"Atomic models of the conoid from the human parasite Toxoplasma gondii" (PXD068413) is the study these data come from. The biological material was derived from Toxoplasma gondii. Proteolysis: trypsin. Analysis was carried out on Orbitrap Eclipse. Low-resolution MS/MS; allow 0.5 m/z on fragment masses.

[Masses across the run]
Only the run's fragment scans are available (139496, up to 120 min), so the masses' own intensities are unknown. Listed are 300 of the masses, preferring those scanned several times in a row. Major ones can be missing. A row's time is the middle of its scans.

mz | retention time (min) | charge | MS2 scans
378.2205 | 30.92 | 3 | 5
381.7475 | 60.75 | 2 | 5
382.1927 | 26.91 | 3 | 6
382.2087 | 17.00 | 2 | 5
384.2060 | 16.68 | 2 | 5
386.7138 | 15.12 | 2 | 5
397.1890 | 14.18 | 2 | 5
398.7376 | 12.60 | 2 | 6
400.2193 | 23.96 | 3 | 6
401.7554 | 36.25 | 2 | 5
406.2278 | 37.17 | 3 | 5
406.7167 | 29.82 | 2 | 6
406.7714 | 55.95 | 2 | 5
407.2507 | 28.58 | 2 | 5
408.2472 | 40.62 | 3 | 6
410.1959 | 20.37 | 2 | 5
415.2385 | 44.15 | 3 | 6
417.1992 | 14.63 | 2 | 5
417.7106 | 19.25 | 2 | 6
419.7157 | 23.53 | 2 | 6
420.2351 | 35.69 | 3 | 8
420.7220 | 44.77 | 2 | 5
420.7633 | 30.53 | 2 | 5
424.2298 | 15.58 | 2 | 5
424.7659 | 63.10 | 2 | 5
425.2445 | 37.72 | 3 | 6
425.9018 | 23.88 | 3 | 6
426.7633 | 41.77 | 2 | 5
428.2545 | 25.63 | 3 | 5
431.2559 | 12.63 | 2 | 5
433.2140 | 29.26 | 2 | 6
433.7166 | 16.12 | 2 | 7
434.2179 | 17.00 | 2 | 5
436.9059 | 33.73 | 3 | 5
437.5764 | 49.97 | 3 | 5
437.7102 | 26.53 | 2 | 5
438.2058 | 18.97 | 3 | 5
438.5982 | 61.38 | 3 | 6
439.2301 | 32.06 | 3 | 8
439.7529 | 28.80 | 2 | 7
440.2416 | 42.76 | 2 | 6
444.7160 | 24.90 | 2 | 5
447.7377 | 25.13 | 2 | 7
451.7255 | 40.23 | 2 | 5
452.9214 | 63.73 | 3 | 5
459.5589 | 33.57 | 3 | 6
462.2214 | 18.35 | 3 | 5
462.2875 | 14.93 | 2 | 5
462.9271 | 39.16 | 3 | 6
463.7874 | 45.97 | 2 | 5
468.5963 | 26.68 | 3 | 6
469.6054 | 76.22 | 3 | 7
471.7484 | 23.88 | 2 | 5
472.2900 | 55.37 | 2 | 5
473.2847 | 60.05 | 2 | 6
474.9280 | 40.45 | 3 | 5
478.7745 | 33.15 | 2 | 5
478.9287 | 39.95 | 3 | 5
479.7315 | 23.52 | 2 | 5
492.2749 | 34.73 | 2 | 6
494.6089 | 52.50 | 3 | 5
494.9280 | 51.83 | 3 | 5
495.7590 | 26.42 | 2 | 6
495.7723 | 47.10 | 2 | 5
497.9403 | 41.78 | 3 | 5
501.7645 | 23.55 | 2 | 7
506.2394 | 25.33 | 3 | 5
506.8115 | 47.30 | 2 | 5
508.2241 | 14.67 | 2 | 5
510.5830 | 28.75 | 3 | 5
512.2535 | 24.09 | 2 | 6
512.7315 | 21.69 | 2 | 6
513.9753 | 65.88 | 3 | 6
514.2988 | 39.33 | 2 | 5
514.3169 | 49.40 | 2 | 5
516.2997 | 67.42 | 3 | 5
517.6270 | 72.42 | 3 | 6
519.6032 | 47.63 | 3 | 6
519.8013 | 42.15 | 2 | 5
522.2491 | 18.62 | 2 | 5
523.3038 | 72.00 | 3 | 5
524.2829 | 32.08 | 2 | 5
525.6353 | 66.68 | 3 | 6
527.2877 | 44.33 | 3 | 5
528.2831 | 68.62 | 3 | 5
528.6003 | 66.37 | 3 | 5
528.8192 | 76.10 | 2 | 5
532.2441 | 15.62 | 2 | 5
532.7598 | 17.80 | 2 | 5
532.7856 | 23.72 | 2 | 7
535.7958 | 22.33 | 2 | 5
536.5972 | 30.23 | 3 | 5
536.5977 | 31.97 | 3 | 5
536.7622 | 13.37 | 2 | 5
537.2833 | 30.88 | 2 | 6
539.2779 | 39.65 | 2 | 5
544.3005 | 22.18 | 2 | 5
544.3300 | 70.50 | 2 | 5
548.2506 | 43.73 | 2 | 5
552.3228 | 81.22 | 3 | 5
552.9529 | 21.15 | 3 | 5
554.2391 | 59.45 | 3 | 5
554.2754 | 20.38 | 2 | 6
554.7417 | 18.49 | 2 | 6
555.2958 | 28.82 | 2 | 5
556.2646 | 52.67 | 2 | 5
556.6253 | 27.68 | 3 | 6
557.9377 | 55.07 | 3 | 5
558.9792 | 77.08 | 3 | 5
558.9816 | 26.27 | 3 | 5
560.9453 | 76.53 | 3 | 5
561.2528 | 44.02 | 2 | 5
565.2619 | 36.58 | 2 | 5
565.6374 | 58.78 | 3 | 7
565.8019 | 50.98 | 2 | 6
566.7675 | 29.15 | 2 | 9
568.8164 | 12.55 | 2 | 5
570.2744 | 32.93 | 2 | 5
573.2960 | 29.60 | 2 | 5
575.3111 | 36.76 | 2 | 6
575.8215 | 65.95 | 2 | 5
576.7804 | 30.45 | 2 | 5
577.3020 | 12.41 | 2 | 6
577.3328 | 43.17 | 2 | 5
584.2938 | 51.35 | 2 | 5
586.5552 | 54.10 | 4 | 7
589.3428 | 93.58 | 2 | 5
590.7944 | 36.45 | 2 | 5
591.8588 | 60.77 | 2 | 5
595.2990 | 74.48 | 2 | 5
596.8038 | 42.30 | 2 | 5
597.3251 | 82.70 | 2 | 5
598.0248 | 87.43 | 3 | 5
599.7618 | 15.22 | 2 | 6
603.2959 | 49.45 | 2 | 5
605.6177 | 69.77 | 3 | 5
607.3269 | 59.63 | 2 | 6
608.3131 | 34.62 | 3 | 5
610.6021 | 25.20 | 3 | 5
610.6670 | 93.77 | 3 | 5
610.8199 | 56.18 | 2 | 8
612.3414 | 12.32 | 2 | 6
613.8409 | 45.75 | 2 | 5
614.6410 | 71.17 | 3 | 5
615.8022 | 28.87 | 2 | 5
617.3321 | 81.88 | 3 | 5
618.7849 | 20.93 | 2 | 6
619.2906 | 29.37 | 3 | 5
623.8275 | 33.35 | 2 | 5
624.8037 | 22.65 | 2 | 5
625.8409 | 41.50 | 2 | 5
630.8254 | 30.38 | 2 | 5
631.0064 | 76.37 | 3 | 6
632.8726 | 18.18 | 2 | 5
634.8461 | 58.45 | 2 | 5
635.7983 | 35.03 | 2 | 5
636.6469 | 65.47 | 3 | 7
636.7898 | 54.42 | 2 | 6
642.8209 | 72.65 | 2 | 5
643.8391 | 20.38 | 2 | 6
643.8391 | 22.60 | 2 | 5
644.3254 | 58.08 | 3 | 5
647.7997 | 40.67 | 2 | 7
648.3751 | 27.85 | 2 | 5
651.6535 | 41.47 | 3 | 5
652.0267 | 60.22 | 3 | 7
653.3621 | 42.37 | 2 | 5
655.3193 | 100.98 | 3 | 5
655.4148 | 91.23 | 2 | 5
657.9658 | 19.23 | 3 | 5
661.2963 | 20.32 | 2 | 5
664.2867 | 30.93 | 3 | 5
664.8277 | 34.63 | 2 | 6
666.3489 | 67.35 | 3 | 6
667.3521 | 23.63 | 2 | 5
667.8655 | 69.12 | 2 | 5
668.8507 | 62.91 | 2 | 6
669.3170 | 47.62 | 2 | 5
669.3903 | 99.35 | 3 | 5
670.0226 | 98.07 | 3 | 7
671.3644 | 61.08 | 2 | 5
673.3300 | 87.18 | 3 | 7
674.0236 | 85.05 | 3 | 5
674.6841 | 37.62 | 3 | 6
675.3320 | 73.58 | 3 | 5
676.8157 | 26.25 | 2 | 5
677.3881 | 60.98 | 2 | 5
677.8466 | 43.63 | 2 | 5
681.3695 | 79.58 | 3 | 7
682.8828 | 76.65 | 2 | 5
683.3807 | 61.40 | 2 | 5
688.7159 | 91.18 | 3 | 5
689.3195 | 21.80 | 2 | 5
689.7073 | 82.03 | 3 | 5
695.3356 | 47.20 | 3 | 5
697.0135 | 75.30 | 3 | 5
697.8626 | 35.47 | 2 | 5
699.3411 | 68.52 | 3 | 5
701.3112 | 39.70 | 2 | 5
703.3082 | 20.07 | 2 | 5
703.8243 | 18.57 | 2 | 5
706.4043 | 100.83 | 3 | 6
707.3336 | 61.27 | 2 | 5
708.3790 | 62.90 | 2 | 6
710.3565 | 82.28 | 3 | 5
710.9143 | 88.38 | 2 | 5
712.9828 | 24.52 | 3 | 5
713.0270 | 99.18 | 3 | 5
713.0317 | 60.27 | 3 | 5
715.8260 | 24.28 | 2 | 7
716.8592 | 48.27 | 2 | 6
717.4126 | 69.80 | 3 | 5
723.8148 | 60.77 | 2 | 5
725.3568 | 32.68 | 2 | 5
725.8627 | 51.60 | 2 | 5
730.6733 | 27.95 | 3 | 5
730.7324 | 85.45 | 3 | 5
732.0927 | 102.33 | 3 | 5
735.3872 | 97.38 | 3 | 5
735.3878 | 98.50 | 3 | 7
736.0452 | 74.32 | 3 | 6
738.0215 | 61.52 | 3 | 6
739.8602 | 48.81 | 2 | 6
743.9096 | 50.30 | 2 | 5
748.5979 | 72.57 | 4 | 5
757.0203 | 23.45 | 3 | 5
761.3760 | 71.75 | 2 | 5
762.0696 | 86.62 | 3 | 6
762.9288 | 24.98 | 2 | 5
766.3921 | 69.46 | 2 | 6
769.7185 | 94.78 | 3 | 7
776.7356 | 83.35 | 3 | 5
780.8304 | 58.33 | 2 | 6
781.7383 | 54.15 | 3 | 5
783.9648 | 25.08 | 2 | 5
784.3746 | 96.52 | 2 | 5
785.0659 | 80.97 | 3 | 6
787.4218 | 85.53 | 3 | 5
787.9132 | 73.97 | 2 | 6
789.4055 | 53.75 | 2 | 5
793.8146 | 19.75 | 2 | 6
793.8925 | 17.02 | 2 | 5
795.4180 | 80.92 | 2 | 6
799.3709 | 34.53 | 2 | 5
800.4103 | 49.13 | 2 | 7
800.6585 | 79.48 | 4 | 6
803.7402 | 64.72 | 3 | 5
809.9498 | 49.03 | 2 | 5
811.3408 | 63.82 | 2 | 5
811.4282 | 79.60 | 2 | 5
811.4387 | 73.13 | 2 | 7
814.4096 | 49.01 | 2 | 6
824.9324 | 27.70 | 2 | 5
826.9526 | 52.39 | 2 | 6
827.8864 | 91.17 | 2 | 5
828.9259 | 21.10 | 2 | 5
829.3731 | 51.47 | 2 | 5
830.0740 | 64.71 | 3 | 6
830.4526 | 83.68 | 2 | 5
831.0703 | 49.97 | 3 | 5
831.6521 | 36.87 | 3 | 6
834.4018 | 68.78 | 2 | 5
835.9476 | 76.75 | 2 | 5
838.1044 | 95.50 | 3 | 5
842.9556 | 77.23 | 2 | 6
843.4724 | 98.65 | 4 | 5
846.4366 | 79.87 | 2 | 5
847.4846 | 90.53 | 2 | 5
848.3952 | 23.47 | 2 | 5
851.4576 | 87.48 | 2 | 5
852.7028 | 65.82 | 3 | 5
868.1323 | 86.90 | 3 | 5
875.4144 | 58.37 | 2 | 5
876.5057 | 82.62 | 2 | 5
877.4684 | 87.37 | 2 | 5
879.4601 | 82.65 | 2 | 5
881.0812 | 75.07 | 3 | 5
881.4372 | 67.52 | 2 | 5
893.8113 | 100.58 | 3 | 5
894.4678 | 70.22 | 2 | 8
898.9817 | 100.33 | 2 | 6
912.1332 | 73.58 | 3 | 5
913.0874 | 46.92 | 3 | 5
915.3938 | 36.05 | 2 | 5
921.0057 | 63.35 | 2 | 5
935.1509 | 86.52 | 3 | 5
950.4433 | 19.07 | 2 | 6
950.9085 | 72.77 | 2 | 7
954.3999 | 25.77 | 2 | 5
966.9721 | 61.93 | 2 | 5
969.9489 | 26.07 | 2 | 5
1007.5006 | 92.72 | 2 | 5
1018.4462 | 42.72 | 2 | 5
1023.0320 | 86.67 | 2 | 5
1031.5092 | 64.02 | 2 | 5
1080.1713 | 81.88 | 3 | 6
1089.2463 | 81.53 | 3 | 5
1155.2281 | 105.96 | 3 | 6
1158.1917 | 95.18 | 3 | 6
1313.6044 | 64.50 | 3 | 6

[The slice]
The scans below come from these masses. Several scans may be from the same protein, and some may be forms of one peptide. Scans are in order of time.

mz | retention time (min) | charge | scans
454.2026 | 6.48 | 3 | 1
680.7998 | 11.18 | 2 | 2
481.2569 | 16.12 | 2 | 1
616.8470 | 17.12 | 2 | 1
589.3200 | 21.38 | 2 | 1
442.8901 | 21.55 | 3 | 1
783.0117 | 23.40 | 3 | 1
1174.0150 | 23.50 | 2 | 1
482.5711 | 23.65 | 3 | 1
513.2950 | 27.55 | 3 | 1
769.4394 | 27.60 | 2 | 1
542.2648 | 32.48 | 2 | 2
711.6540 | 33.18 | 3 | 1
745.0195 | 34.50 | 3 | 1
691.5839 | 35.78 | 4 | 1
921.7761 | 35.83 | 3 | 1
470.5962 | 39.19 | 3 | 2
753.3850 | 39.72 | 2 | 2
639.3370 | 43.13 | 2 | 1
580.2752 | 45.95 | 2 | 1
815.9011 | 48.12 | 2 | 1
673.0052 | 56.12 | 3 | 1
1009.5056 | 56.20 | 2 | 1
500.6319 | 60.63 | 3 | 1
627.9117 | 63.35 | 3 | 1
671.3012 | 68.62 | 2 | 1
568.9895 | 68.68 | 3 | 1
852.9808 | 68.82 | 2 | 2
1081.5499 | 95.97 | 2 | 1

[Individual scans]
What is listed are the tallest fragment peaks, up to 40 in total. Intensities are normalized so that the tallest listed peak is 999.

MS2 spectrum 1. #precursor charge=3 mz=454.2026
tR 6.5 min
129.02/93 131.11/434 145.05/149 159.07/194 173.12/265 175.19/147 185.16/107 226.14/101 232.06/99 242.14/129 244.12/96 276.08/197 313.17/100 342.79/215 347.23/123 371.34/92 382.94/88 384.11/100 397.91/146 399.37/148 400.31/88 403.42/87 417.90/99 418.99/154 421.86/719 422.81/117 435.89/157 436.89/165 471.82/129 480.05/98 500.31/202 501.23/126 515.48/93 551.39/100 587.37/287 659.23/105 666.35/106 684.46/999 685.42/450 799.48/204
Peak labels: y1 +R 175.19; y3 +SH 399.37; y4 +T 500.31; y5 +S 587.37; y6 +P 684.46; y6^2+ 342.79; y7 +D 799.48; y10^2+ +AAC(cam) 551.39; b2 +SA 159.07; b3-H2O 242.14; a2 131.11; y6 iso1 685.42
Proposed peptide: SATAAC(cam)DPSTSHR
P(correct): 0.99

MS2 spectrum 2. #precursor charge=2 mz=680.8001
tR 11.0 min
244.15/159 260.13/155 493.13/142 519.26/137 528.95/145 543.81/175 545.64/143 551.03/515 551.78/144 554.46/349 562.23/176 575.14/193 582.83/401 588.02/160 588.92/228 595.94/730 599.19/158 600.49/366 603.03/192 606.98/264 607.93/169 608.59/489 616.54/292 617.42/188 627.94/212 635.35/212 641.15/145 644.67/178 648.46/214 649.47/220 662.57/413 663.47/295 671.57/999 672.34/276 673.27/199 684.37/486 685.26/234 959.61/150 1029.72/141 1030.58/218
Peak labels: y6 684.37; y8 +C(cam)D 959.61; y9 +A 1030.58; y10^2+ +A 551.03; b3 +SAT 260.13; b6 +AAC(cam) 562.23; precursor-H2O^2+ 671.57; y6 iso1 685.26
Proposed peptide: SATAAC(cam)DPSTSHR
P(correct): 0.90

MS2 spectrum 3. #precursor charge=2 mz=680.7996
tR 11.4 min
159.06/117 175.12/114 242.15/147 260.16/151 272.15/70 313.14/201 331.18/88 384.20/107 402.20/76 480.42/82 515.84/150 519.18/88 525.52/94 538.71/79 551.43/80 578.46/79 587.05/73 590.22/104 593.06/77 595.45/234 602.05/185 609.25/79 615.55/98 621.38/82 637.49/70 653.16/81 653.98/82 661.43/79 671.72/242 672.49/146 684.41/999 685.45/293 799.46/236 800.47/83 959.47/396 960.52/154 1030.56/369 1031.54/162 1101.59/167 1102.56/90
Same precursor as scan 2 and at about the same time. Shared peaks include that scan's b3, y6, y8, y9 and y10^2+.
Peak labels: y1 +R 175.12; y6 684.41; y7 +D 799.46; y8 +C(cam) 959.47; y8^2+ 480.42; y9 +A 1030.56; y9^2+ 515.84; y10 +A 1101.59; y10^2+ 551.43; y11^2+ +T 602.05; y12^2+ +A 637.49; b2 +SA 159.06; b3 +T 260.16; b4 +A 331.18; b5 +A 402.20; y11-H2O^2+ 593.06; b3-H2O 242.15; b4-H2O 313.14; b5-H2O 384.20; precursor-H2O^2+ 671.72; y6 iso1 685.45; y7 iso1 800.47; y8 iso1 960.52; y9 iso1 1031.54; y10 iso1 1102.56
Proposed peptide: SATAAC(cam)DPSTSHR
P(correct): 0.99

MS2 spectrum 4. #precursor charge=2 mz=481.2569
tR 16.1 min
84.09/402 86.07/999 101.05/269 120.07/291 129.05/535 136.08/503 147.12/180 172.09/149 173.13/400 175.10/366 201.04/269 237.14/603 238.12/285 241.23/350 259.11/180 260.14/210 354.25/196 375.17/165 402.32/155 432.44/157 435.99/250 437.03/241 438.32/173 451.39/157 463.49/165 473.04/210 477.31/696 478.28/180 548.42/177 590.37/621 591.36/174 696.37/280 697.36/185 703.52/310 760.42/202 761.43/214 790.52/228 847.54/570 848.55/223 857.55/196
Peak labels: y1 +R 175.10; y4 +SQS 477.31; y5 +I 590.37; y6 +L 703.52; y7 +S 790.52; y8 +G 847.54; b2 +NG 172.09; b3 +S 259.11; b3-H2O 241.23; b4-H2O 354.25; L/I immonium 86.07; y4 iso1 478.28; y5 iso1 591.36; y8 iso1 848.55
Proposed peptide: NGSLISQSR
P(correct): 0.99

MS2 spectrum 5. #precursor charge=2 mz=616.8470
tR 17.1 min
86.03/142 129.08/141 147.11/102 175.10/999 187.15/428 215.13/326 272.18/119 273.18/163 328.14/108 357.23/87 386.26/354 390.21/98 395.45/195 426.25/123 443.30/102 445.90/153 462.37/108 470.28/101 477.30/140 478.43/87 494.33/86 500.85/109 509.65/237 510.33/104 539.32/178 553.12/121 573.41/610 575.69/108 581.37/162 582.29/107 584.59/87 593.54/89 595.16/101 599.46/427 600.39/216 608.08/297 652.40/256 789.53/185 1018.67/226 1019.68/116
Peak labels: y1 +R 175.10; y3 +NH 426.25; y4 +I 539.32; y5 +L 652.40; y7^2+ +TH 445.90; y9 +GA 1018.67; b2 +TL 215.13; b3 +G 272.18; b6 +ATH 581.37; a2 187.15; y6^2+ or b8-H2O^2+ 395.45; y6 or b8-H2O 789.53; precursor-H2O^2+ 608.08; L/I immonium 86.03; y9 iso1 1019.68
Proposed peptide: TLGATHLINHR
P(correct): 0.99

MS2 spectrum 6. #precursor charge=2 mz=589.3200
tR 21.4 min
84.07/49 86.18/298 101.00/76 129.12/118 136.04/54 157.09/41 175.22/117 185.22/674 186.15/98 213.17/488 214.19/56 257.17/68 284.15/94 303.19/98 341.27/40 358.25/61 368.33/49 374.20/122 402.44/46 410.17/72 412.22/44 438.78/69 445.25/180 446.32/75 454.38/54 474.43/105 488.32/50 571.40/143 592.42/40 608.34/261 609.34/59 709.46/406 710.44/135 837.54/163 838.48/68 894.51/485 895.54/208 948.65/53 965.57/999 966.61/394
Peak labels: y1 +R 175.22; y3 +GA 303.19; y4 +A 374.20; y5 +A 445.25; y6 +Y 608.34; y7 +T 709.46; y8 +Q 837.54; y9 +G 894.51; y10 +A 965.57; b2 +VL 213.17; b3 +A 284.15; b4 +G 341.27; y1-H2O 157.09; y9-H2O^2+ 438.78; y10-H2O^2+ 474.43; a2 185.22; L/I immonium 86.18; Y immonium 136.04; y6 iso1 609.34; y7 iso1 710.44; y8 iso1 838.48; y9 iso1 895.54; y10 iso1 966.61
Proposed peptide: VLAGQTYAAGAR
P(correct): 0.99

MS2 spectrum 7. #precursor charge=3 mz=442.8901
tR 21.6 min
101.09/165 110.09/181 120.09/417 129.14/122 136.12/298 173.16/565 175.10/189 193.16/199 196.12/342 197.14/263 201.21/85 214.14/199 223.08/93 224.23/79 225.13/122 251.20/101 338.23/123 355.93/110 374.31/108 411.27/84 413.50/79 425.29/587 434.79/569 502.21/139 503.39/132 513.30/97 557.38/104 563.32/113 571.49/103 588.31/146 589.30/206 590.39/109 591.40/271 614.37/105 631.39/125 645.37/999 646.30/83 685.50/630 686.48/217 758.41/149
Peak labels: y1 +R 175.10; y3 +QA 374.31; y5 +GA 502.21; y6 +S 589.30; b5 591.40; b7^2+ +FS 413.50; a5 563.32; y4^2+ or b4^2+ 223.08; F immonium 120.09
Proposed peptide: SREAFFSGAQAR
P(correct): 0.99

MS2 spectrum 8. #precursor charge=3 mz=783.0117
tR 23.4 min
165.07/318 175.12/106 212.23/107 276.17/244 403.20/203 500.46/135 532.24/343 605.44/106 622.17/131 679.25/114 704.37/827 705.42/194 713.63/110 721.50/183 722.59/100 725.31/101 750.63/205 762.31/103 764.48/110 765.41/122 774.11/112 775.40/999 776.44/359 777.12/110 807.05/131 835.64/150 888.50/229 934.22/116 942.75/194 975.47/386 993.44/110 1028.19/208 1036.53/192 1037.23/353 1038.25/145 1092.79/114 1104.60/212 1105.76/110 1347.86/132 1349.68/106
Peak labels: y1 +R 175.12; y4 +GGN 403.20; y5 +E 532.24; y7 +GD 704.37; y8 +A 775.40; y9 +L 888.50; y10 +S 975.47; y11 +E 1104.60; y15^2+ 807.05; y16^2+ +G 835.64; y18^2+ +TL 942.75; y20^2+ +ST 1036.53; b2 +M(ox)Q 276.17; b11^2+ 622.17; b13-H2O^2+ 721.50; precursor-H2O^3+ 777.12; y7 iso1 705.42; y8 iso1 776.44; y11 iso1 1105.76
Proposed peptide: M(ox)QSTTLGHQNEESLAGDEGGNR
P(correct): 0.99

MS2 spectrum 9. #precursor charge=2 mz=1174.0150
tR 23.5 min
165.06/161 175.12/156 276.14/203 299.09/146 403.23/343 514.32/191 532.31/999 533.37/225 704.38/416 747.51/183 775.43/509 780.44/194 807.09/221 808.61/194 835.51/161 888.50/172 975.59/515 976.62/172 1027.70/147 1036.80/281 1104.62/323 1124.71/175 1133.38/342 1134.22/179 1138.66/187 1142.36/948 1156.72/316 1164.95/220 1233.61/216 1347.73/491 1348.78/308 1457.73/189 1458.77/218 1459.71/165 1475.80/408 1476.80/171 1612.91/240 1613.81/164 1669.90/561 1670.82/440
Same neutral mass as scan 8, in a different charge state and at about the same time. The peaks in common include that scan's y7, y8, y9, y10, y11, y15^2+, y16^2+ and y20^2+.
Peak labels: y1 +R 175.12; y4 +GGN 403.23; y5 +E 532.31; y7 +GD 704.38; y8 +A 775.43; y9 +L 888.50; y10 +S 975.59; y11 +E 1104.62; y12 +E 1233.61; y13 +N 1347.73; y14 +Q 1475.80; y15 +H 1612.91; y15^2+ 807.09; y16 +G 1669.90; y16^2+ 835.51; y20^2+ 1036.80; b2 +M(ox)Q 276.14; y5-H2O 514.32; y14-H2O 1457.73; y14-NH3 1458.77; y20-H2O^2+ 1027.70; precursor-H2O^2+ 1164.95; y5 iso1 533.37; y10 iso1 976.62; y13 iso1 1348.78; y14 iso1 1476.80; y15 iso1 1613.81; y16 iso1 1670.82
Proposed peptide: M(ox)QSTTLGHQNEESLAGDEGGNR
P(correct): 0.99

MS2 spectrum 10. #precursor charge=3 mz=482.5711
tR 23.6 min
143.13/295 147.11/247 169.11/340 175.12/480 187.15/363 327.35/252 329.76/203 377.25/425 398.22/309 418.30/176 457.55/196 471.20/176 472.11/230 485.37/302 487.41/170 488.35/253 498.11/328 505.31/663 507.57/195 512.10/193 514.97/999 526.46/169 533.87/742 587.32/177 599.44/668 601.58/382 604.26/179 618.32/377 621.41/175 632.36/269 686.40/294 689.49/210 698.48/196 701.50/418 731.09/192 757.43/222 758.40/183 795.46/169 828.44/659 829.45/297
Peak labels: y1 +R 175.12; y3 +SD 377.25; y4 +Q 505.31; y5 +L 618.32; y6 +A 689.49; y11^2+ 601.58; b5 587.32; b6 +V 686.40; b7 +A 757.43; b8 +A 828.44; b9^2+ +L 471.20; y4-NH3 488.35; b10-H2O^2+ 526.46; b8 iso1 829.45
Proposed peptide: DEGREVAALQSDR
P(correct): 0.99

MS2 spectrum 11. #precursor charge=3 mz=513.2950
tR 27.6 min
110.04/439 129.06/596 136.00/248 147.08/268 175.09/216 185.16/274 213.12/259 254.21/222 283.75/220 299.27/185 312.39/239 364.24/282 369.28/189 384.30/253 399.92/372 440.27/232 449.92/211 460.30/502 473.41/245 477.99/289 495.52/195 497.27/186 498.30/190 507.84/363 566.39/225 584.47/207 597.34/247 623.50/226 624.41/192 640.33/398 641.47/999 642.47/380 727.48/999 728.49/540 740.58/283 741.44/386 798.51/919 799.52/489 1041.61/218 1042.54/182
Peak labels: y1 +K 147.08; y4 +HGV 440.27; y6 +EA 640.33; y7 +S 727.48; y7^2+ 364.24; y8 +A 798.51; y8^2+ 399.92; y10^2+ +GV 477.99; y11 +S 1041.61; b3^2+ +KAA 136.00; b4 +L 384.30; b5 +L 497.27; b6 +S 584.47; b7 +G 641.47; b8 +V 740.58; y1-H2O 129.06; b3-NH3 254.21; b6-H2O 566.39; b7-H2O or y6-NH3 623.50; H immonium 110.04; b7 iso1 642.47; y7 iso1 728.49; y8 iso1 799.52; y11 iso1 1042.54
Proposed peptide: KAALLSGVASEAHGVK
P(correct): 0.99

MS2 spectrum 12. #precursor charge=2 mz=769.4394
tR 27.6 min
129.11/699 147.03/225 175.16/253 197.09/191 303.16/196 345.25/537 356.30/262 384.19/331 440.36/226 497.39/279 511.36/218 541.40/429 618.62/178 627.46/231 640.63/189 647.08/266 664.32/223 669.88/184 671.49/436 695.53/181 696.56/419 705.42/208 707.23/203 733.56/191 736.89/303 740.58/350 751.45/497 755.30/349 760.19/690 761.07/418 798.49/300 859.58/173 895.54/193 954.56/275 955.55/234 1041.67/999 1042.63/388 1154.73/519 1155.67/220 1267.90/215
The same neutral mass as scan 11, at another charge and at about the same time. Recurring here: scan 11's b4, b5, b8, y4, y8 and y11.
Peak labels: y3 +GVK 303.16; y4 +H 440.36; y5 +A 511.36; y8 +ASE 798.49; y10 +GV 954.56; y11 +S 1041.67; y12 +L 1154.73; y13 +L 1267.90; y14^2+ +A 669.88; y15^2+ +A 705.42; b4 384.19; b5 +L 497.39; b8 +SGV 740.58; b13^2+ 618.62; b14^2+ +G 647.08; y1-H2O 129.11; a4 356.30; b15^2+ or y15-H2O^2+ 696.56; precursor-H2O^2+ 760.19; y11 iso1 1042.63; y12 iso1 1155.67
Proposed peptide: KAALLSGVASEAHGVK
P(correct): 0.99

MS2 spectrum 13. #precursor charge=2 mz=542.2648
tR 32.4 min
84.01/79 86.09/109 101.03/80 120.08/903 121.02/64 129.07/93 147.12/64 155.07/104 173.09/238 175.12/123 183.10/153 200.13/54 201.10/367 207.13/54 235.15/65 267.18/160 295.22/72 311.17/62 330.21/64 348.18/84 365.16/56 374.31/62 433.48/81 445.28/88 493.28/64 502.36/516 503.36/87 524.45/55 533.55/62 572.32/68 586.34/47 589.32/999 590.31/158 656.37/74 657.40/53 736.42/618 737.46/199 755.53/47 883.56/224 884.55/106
Compared with scan 7, the neutral mass is about 243.13 Da lighter. Recurring here: that scan's y1, y3, y5 and y6. Moved by the same mass: scan 7's b5 to 348.18 (b3 here).
Peak labels: y1 +R 175.12; y3 +QA 374.31; y4 +A 445.28; y5 +G 502.36; y6 +S 589.32; y6^2+ 295.22; y7 +F 736.42; y8 +F 883.56; b2 +EA 201.10; b3 +F 348.18; y6-NH3 572.32; y8-H2O^2+ 433.48; b2-H2O 183.10; b3-H2O 330.21; a2 173.09; F immonium 120.08; y5 iso1 503.36; y6 iso1 590.31; y7 iso1 737.46; y8 iso1 884.55
Proposed peptide: EAFFSGAQAR
P(correct): 0.99

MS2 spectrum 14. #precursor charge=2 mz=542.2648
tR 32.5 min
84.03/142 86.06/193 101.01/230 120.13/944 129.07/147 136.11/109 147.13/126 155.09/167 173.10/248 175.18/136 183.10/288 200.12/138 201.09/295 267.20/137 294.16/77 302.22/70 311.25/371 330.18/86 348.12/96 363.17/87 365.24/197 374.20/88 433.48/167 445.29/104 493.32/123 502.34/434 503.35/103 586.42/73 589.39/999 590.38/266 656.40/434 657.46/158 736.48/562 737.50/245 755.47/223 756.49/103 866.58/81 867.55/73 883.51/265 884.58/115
The same precursor as scan 13 and at about the same time. Shared peaks include scan 13's b3, y1, y3, y4, y5, y6, y7 and y8.
Peak labels: y1 +R 175.18; y3 +QA 374.20; y4 +A 445.29; y5 +G 502.34; y6 +S 589.39; y7 +F 736.48; y8 +F 883.51; b2 +EA 201.09; b3 +F 348.12; y8-H2O^2+ 433.48; b2-H2O 183.10; b3-H2O 330.18; a2 173.10; F immonium 120.13; y5 iso1 503.35; y6 iso1 590.38; y7 iso1 737.50; y8 iso1 884.58
Proposed peptide: EAFFSGAQAR
P(correct): 0.99

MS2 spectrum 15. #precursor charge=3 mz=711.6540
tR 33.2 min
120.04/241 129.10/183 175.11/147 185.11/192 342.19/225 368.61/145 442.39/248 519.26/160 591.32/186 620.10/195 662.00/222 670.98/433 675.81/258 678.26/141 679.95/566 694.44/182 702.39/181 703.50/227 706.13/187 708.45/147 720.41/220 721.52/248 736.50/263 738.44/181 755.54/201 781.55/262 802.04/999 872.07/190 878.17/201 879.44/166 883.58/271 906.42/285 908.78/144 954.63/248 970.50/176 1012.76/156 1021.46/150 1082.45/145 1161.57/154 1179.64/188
Peak labels: y1 +R 175.11; y5 591.32; y6 +E 720.41; y8 +GE 906.42; y9 +D 1021.46; y11 +GT 1179.64; b8 736.50; b9 +F 883.58; b9^2+ 442.39; b10 +A 954.63; y6-H2O 702.39; y11-H2O 1161.57; a8 708.45; precursor-H2O^3+ 706.13; F immonium 120.04
Proposed peptide: GRPPGDGVFAGTDGEESAEER
P(correct): 0.90

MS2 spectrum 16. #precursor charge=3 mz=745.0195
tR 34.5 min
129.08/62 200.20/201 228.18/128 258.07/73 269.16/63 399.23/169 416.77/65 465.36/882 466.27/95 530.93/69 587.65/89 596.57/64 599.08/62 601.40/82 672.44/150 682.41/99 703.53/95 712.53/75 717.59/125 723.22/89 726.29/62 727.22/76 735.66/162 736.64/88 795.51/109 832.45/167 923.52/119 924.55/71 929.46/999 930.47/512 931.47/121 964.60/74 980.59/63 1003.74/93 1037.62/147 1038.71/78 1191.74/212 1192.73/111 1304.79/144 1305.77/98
Peak labels: y3 +HSR 399.23; y4^2+ +D 258.07; y5 +S 601.40; y6 +A 672.44; y7 +C(cam) 832.45; y7^2+ 416.77; y8 +P 929.46; y8^2+ 465.36; y11^2+ +PGI 599.08; y19^2+ 1003.74; b2 +NL 228.18; b6 682.41; b7 +L 795.51; b8 +Q 923.52; b9 +G 980.59; b10 +G 1037.62; b12 +PG 1191.74; b12^2+ 596.57; b13 +I 1304.79; b12-H2O^2+ 587.65; a2 or y3^2+ 200.20; b8 iso1 924.55; y8 iso1 930.47; b10 iso1 1038.71; b12 iso1 1192.73; b13 iso1 1305.77
Proposed peptide: NLESTHLQGGPGIPC(cam)ASDHSR
P(correct): 0.99

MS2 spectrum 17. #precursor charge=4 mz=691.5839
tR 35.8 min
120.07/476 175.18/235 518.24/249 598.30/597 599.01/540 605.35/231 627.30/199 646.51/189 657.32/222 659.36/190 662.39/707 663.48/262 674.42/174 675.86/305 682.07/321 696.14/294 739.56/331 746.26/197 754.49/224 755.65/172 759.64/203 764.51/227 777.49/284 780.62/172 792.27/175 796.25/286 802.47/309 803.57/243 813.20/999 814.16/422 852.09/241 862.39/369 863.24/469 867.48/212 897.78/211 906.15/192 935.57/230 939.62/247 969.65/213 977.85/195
Peak labels: y1 +R 175.18; y4 +VED 518.24; y5 +S 605.35; y6 +G 662.39; y17^2+ 796.25; b17^2+ 777.49; b18^2+ +A 813.20; b19^2+ +V 862.39; b20^2+ +S 906.15; b22^2+ +SG 977.85; y7-NH3 792.27; F immonium 120.07; y6 iso1 663.48
Proposed peptide: FSGGSSSLVGHRPAGGVAVSSGM(ox)GSVEDR
P(correct): 0.90

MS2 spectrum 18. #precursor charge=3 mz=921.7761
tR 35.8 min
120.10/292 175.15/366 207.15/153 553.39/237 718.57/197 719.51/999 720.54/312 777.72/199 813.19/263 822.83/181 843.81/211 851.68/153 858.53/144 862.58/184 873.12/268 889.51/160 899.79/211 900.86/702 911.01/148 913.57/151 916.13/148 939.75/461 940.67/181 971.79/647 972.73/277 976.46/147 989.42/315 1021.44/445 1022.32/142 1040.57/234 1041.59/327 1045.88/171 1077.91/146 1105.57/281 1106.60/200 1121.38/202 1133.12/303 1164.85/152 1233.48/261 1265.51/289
Same neutral mass as scan 17, in a different charge state and at about the same time. The peaks in common include that scan's b17^2+, b18^2+, b19^2+ and y1.
Peak labels: y1 +R 175.15; y10 1040.57; y20^2+ 971.79; y21^2+ +V 1021.44; y22^2+ +L 1077.91; y24^2+ +SS 1164.85; y27^2+ +GGS 1265.51; y27^3+ 843.81; y28^3+ +S 873.12; b17^2+ 777.72; b18^2+ +A 813.19; b19^2+ +V 862.58; a2 207.15; y23^2+ or y11-H2O 1121.38; precursor-H2O^3+ 916.13; F immonium 120.10
Proposed peptide: FSGGSSSLVGHRPAGGVAVSSGM(ox)GSVEDR
P(correct): 0.90

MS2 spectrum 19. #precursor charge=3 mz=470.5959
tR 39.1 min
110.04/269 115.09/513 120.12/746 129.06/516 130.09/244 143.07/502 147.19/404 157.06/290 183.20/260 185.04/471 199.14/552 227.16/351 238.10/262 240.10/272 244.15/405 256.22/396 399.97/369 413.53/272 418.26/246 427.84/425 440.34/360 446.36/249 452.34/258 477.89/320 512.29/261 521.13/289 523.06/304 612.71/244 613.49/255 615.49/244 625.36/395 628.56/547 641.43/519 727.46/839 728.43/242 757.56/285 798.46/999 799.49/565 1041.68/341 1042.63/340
Relative to scan 11, this peptide measures about 128.10 Da lighter. Shared peaks include that scan's y1, y4, y7, y8, y8^2+, y10^2+ and y11. Shifted by that mass: scan 11's b4 to 256.22 (b3 here).
Peak labels: y1 +K 147.19; y4 +HGV 440.34; y7 +SEA 727.46; y8 +A 798.46; y8^2+ 399.97; y10^2+ +GV 477.89; y11 +S 1041.68; y11^2+ 521.13; b2 +AA 143.07; b3 +L 256.22; y11-H2O^2+ 512.29; a2 115.09; H immonium 110.04; y7 iso1 728.43; y8 iso1 799.49
Proposed peptide: AALLSGVASEAHGVK
P(correct): 0.99

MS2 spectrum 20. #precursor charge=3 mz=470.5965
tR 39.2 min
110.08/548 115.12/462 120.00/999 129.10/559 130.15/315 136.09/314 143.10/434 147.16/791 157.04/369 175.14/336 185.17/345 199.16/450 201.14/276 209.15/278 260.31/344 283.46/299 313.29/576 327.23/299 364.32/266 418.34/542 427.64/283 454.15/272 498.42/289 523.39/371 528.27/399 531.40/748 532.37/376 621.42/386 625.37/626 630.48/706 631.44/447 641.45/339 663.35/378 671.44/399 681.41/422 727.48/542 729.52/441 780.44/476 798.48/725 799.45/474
Same precursor as scan 19 and at about the same time. Recurring here: scan 19's b2, y1, y7 and y8.
Peak labels: y1 +K 147.16; y7 727.48; y7^2+ 364.32; y8 +A 798.48; b2 +AA 143.10; a2 115.12; H immonium 110.08; y8 iso1 799.45
Proposed peptide: AALLSGVASEAHGVK
P(correct): 0.90

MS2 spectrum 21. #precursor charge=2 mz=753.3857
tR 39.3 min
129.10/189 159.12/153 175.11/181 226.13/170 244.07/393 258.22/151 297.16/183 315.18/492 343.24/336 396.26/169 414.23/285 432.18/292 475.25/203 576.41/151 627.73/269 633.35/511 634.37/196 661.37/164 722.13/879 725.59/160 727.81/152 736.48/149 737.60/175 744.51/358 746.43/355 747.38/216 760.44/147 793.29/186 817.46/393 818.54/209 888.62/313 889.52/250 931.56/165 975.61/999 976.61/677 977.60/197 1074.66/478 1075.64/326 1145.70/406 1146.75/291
Peak labels: y3 +PAK 315.18; y4 +C(cam) 475.25; y5 +T 576.41; y6 +G 633.35; y7 +L 746.43; y8 +A 817.46; y9 +A 888.62; y10 +S 975.61; y11 +V 1074.66; y12 +A 1145.70; b2 +SS 175.11; b5 +SVA 432.18; b9 760.44; y1-H2O 129.10; y3-H2O 297.16; b3-H2O 244.07; b4-H2O 343.24; b5-H2O 414.23; a8 661.37; precursor-H2O^2+ 744.51; y6 iso1 634.37; y7 iso1 747.38; y8 iso1 818.54; y10 iso1 976.61; y11 iso1 1075.64; y12 iso1 1146.75
Proposed peptide: SSSVAVSAALGTC(cam)PAK
P(correct): 0.99

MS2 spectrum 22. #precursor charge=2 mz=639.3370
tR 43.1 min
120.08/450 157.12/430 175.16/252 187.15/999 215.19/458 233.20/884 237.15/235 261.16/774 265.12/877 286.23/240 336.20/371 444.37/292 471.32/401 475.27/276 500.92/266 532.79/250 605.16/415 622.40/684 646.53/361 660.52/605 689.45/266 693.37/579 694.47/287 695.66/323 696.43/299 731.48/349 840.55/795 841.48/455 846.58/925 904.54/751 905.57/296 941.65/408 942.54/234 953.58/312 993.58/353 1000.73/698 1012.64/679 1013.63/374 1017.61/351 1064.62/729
Peak labels: y1 +R 175.16; y4 +PQA 471.32; y6 +AM(ox) 689.45; y9 +GSA 904.54; y10 +L 1017.61; b2 +LF 261.16; b7 660.52; y1-H2O 157.12; a2 233.20; F immonium 120.08; y9 iso1 905.57
Proposed peptide: LFLGSAAM(ox)PQAR
P(correct): 0.90

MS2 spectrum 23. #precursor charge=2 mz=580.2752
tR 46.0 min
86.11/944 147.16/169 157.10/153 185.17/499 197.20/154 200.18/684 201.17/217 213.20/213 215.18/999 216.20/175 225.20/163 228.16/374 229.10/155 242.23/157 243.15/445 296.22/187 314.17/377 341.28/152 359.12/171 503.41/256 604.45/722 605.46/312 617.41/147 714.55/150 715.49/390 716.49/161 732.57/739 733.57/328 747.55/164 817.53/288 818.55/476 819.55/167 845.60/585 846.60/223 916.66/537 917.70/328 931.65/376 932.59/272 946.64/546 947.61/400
Peak labels: -
Proposed peptide: no peptide assigned

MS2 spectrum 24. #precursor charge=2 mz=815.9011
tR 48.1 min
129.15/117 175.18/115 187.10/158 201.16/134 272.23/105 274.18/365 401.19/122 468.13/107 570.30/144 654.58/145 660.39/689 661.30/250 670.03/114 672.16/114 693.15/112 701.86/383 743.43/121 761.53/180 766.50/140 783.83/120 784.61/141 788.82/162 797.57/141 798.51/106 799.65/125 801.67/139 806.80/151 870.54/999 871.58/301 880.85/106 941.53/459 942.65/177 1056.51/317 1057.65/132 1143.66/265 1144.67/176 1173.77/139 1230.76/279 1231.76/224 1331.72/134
Peak labels: y1 +R 175.18; y2 +V 274.18; y6 660.39; y8 +PL 870.54; y9 +A 941.53; y10 +D 1056.51; y11 +S 1143.66; y12 +S 1230.76; y13 +T 1331.72; b2 +AD 187.10; b4 +LT 401.19; b8 761.53; b8-H2O 743.43; a3 272.23; precursor-H2O^2+ 806.80; y6 iso1 661.30; y8 iso1 871.58; y9 iso1 942.65; y10 iso1 1057.65; y11 iso1 1144.67; y12 iso1 1231.76
Proposed peptide: ADLTSSDAPLPSSDVR
P(correct): 0.99

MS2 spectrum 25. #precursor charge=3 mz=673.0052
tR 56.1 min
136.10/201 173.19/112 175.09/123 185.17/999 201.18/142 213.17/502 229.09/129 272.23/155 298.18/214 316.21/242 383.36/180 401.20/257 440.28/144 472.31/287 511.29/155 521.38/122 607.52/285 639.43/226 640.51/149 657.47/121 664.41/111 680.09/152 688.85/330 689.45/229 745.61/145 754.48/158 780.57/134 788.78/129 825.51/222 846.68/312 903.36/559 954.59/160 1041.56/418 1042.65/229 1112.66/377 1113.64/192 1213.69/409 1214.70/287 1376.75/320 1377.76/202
Peak labels: y1 +R 175.09; y3 +HQ 440.28; y4 +A 511.29; y5 +Q 639.43; y6 +D 754.48; y7 +A 825.51; y8 +E 954.59; y9 +S 1041.56; y9^2+ 521.38; y10 +A 1112.66; y11 +T 1213.69; y11^2+ 607.52; y12 +Y 1376.75; y12^2+ 688.85; y13^2+ +I 745.61; y15^2+ +DS 846.68; y16^2+ +L 903.36; b2 +VI 213.17; y12-H2O^2+ 680.09; a2 185.17; Y immonium 136.10; y9 iso1 1042.65; y10 iso1 1113.64; y11 iso1 1214.70; y12 iso1 1377.76
Proposed peptide: VILDSIYTASEADQAHQR
P(correct): 0.99

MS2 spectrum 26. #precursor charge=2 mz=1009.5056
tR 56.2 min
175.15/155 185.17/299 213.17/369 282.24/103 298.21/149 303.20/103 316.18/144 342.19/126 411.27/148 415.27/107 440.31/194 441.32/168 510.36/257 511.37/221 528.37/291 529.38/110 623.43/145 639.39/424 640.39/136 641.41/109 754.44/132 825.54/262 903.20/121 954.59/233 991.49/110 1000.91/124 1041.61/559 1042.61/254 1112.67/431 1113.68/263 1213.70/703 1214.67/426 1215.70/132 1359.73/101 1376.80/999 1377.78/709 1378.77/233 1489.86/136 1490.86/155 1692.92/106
Peak labels: y1 +R 175.15; y2 +Q 303.20; y3 +H 440.31; y5 +QA 639.39; y6 +D 754.44; y7 +A 825.54; y8 +E 954.59; y9 +S 1041.61; y10 +A 1112.67; y11 +T 1213.70; y12 +Y 1376.80; y13 +I 1489.86; y16^2+ +LDS 903.20; b2 +VI 213.17; b5 +LDS 528.37; y12-NH3 1359.73; b5-H2O 510.36; b6-H2O 623.43; a2 185.17; a3 298.21; precursor-NH3^2+ 1000.91; b5 iso1 529.38; y5 iso1 640.39; y9 iso1 1042.61; y10 iso1 1113.68; y11 iso1 1214.67; y12 iso1 1377.78; y13 iso1 1490.86
Proposed peptide: VILDSIYTASEADQAHQR at M+1
P(correct): 0.99

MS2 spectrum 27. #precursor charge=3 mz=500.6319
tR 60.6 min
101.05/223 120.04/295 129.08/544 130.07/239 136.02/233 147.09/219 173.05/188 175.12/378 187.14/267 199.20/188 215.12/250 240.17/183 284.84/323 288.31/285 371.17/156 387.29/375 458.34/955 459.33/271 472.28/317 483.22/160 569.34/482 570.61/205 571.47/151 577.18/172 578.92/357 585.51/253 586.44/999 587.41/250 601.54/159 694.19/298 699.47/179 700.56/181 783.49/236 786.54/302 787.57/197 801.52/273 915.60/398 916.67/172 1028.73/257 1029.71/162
Peak labels: y1 +R 175.12; y2 +L 288.31; y3 +V 387.29; y4 +A 458.34; y5 +Q 586.44; y6 +L 699.47; y7 +S 786.54; y8 +E 915.60; y9 +I 1028.73; y10^2+ +K 578.92; y12^2+ +TE 694.19; b2 +IT 215.12; b4 +EK 472.28; b5 +I 585.51; b7 +ES 801.52; b7-H2O 783.49; a2 187.14; y4 iso1 459.33; y5 iso1 587.41; y7 iso1 787.57; y8 iso1 916.67; y9 iso1 1029.71
Proposed peptide: ITEKIESLQAVLR
P(correct): 0.99

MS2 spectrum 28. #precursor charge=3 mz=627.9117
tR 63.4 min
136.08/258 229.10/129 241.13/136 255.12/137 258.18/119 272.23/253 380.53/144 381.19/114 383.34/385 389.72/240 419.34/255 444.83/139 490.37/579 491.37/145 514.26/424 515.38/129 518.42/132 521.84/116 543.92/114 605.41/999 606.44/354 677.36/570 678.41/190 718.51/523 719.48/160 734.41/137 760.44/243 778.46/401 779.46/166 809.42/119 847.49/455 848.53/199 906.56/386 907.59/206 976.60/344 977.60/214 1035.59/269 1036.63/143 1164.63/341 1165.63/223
Peak labels: -
Proposed peptide: no peptide assigned

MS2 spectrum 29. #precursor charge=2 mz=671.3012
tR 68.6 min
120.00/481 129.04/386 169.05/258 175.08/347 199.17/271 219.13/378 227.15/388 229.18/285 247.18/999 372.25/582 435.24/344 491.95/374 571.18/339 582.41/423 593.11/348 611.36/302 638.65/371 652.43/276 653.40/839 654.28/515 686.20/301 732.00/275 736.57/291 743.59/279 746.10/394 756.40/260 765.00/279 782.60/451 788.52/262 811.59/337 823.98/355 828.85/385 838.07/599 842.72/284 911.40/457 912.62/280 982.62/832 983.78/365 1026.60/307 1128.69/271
Peak labels: y1 +R 175.08; y3 +FL 435.24; y4 +F 582.41; y5 +A 653.40; y6 +E 782.60; y7 +E 911.40; y8 +D 1026.60; b2-H2O 169.05; F immonium 120.00
Proposed peptide: EGEDEEAFFLR
P(correct): 0.99

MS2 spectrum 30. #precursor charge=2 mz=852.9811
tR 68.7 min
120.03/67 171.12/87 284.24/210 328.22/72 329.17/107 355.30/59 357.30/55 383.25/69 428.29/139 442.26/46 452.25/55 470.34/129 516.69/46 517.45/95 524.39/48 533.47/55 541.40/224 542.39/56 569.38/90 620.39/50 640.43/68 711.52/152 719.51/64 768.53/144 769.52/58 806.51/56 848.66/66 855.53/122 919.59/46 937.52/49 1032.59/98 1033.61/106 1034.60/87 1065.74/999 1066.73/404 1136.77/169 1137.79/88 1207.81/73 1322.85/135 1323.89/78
Peak labels: y5 517.45; y7 +PP 711.52; y8 +G 768.53; y9 +S 855.53; y11 +PL 1065.74; y11^2+ 533.47; y12 +A 1136.77; y13 +A 1207.81; y14 +D 1322.85; b2 +AV 171.12; b3 +L 284.24; b4 +V 383.25; b6 +DA 569.38; b7 +A 640.43; b10 +PLS 937.52; y11-H2O^2+ 524.39; b8-H2O 719.51; b10-H2O 919.59; a4 355.30; a5 470.34; a6 541.40; y9^2+ or y4-H2O 428.29; y8 iso1 769.52; y11 iso1 1066.73; y12 iso1 1137.79; y14 iso1 1323.89
Proposed peptide: AVLVDAAPLSGPPAVEAK
P(correct): 0.99

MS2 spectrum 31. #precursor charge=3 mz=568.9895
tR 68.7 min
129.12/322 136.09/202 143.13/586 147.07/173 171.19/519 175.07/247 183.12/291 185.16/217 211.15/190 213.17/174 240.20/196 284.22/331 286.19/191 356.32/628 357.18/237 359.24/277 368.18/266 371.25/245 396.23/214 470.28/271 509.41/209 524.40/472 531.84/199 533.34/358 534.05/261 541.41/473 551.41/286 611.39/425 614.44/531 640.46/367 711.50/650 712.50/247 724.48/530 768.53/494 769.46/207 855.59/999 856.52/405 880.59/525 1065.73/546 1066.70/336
The same neutral mass as scan 30, at another charge and at about the same time. The peaks in common include scan 30's b2, b3, b7, y7, y8, y9, y11 and y11^2+.
Peak labels: y1 +K 147.07; y6 614.44; y7 +P 711.50; y7^2+ 356.32; y8 +G 768.53; y9 +S 855.59; y11 +PL 1065.73; y11^2+ 533.34; b2 +AV 171.19; b3 +L 284.22; b7 640.46; y1-H2O 129.12; b6-H2O 551.41; a2 143.13; y7 iso1 712.50; y8 iso1 769.46; y9 iso1 856.52; y11 iso1 1066.70
Proposed peptide: AVLVDAAPLSGPPAVEAK
P(correct): 0.90

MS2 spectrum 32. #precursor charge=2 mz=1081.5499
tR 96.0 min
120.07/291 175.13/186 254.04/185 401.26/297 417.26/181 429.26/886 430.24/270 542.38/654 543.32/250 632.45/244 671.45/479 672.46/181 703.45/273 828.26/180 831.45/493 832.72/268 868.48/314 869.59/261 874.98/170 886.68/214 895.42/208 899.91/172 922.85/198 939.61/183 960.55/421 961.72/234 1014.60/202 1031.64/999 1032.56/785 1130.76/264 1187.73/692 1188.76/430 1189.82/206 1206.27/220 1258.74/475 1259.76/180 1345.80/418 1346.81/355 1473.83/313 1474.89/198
Peak labels: -
Proposed peptide: no confident match

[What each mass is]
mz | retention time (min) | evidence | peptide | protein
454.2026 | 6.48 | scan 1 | SATAAC(cam)DPSTSHR | Centrosomal protein of 44 kDa (S8G2T0)
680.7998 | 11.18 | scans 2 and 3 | SATAAC(cam)DPSTSHR | Centrosomal protein of 44 kDa (S8G2T0)
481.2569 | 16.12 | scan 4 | NGSLISQSR | Centrosomal protein of 44 kDa (S8G2T0)
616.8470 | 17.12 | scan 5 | TLGATHLINHR | Quinone oxidoreductase, putative (S8GFI4)
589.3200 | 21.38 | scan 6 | VLAGQTYAAGAR | Centrosomal protein of 44 kDa (S8G2T0)
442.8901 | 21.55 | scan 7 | SREAFFSGAQAR | Centrosomal protein of 44 kDa (S8G2T0)
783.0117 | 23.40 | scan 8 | M(ox)QSTTLGHQNEESLAGDEGGNR | Centrosomal protein of 44 kDa (S8G2T0)
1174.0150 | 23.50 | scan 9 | M(ox)QSTTLGHQNEESLAGDEGGNR | Centrosomal protein of 44 kDa (S8G2T0)
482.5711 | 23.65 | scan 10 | DEGREVAALQSDR | Centrosomal protein of 44 kDa (S8G2T0)
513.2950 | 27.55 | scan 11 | KAALLSGVASEAHGVK | Centrosomal protein of 44 kDa (S8G2T0)
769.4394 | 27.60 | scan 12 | KAALLSGVASEAHGVK | Centrosomal protein of 44 kDa (S8G2T0)
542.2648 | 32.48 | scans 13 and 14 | EAFFSGAQAR | Centrosomal protein of 44 kDa (S8G2T0)
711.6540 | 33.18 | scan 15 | GRPPGDGVFAGTDGEESAEER | Centrosomal protein of 44 kDa (S8G2T0)
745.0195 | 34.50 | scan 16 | NLESTHLQGGPGIPC(cam)ASDHSR | Centrosomal protein of 44 kDa (S8G2T0)
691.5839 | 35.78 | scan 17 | FSGGSSSLVGHRPAGGVAVSSGM(ox)GSVEDR | Centrosomal protein of 44 kDa (S8G2T0)
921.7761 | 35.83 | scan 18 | FSGGSSSLVGHRPAGGVAVSSGM(ox)GSVEDR | Centrosomal protein of 44 kDa (S8G2T0)
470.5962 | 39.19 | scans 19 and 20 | AALLSGVASEAHGVK | Centrosomal protein of 44 kDa (S8G2T0)
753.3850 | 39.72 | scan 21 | SSSVAVSAALGTC(cam)PAK | Centrosomal protein of 44 kDa (S8G2T0)
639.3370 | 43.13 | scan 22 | LFLGSAAM(ox)PQAR | Quinone oxidoreductase, putative (S8GFI4)
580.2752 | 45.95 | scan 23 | not assigned | -
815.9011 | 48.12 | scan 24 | ADLTSSDAPLPSSDVR | mRNA export factor GLE1 (S8F7B2)
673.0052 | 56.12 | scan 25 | VILDSIYTASEADQAHQR | Quinone oxidoreductase, putative (S8GFI4)
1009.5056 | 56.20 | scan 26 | VILDSIYTASEADQAHQR at M+1 | Quinone oxidoreductase, putative (S8GFI4)
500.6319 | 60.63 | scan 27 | ITEKIESLQAVLR | Centrosomal protein of 44 kDa (S8G2T0)
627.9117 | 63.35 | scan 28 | not assigned | -
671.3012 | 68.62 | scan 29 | EGEDEEAFFLR | mRNA export factor GLE1 (S8F7B2)
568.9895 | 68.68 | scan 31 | AVLVDAAPLSGPPAVEAK | Quinone oxidoreductase, putative (S8GFI4)
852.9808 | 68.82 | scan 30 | AVLVDAAPLSGPPAVEAK | Quinone oxidoreductase, putative (S8GFI4)
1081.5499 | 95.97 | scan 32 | not assigned | -

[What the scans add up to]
- Scans 1, 2, 3, 4, 6, 7, 8, 9, 10, 11, 12, 13, 14, 15, 16, 17, 18, 19, 20, 21 and 27: 14 peptides of Centrosomal protein of 44 kDa (TGME49_313790, S8G2T0). These scans cover residues 110-125, 143-175, 203-237, 340-414, 423-447 and 560-572 of its 853 residues.
- Scans 5, 22, 25, 26, 30 and 31: 4 peptides of Quinone oxidoreductase, putative (TGME49_244870, S8GFI4). These scans cover residues 16-33, 40-51, 257-267 and 372-389 of its 407 residues.
- Scans 24 and 29: 2 peptides of mRNA export factor GLE1 (TGME49_259172, S8F7B2). These scans cover residues 35-50 and 641-651 of its 784 residues.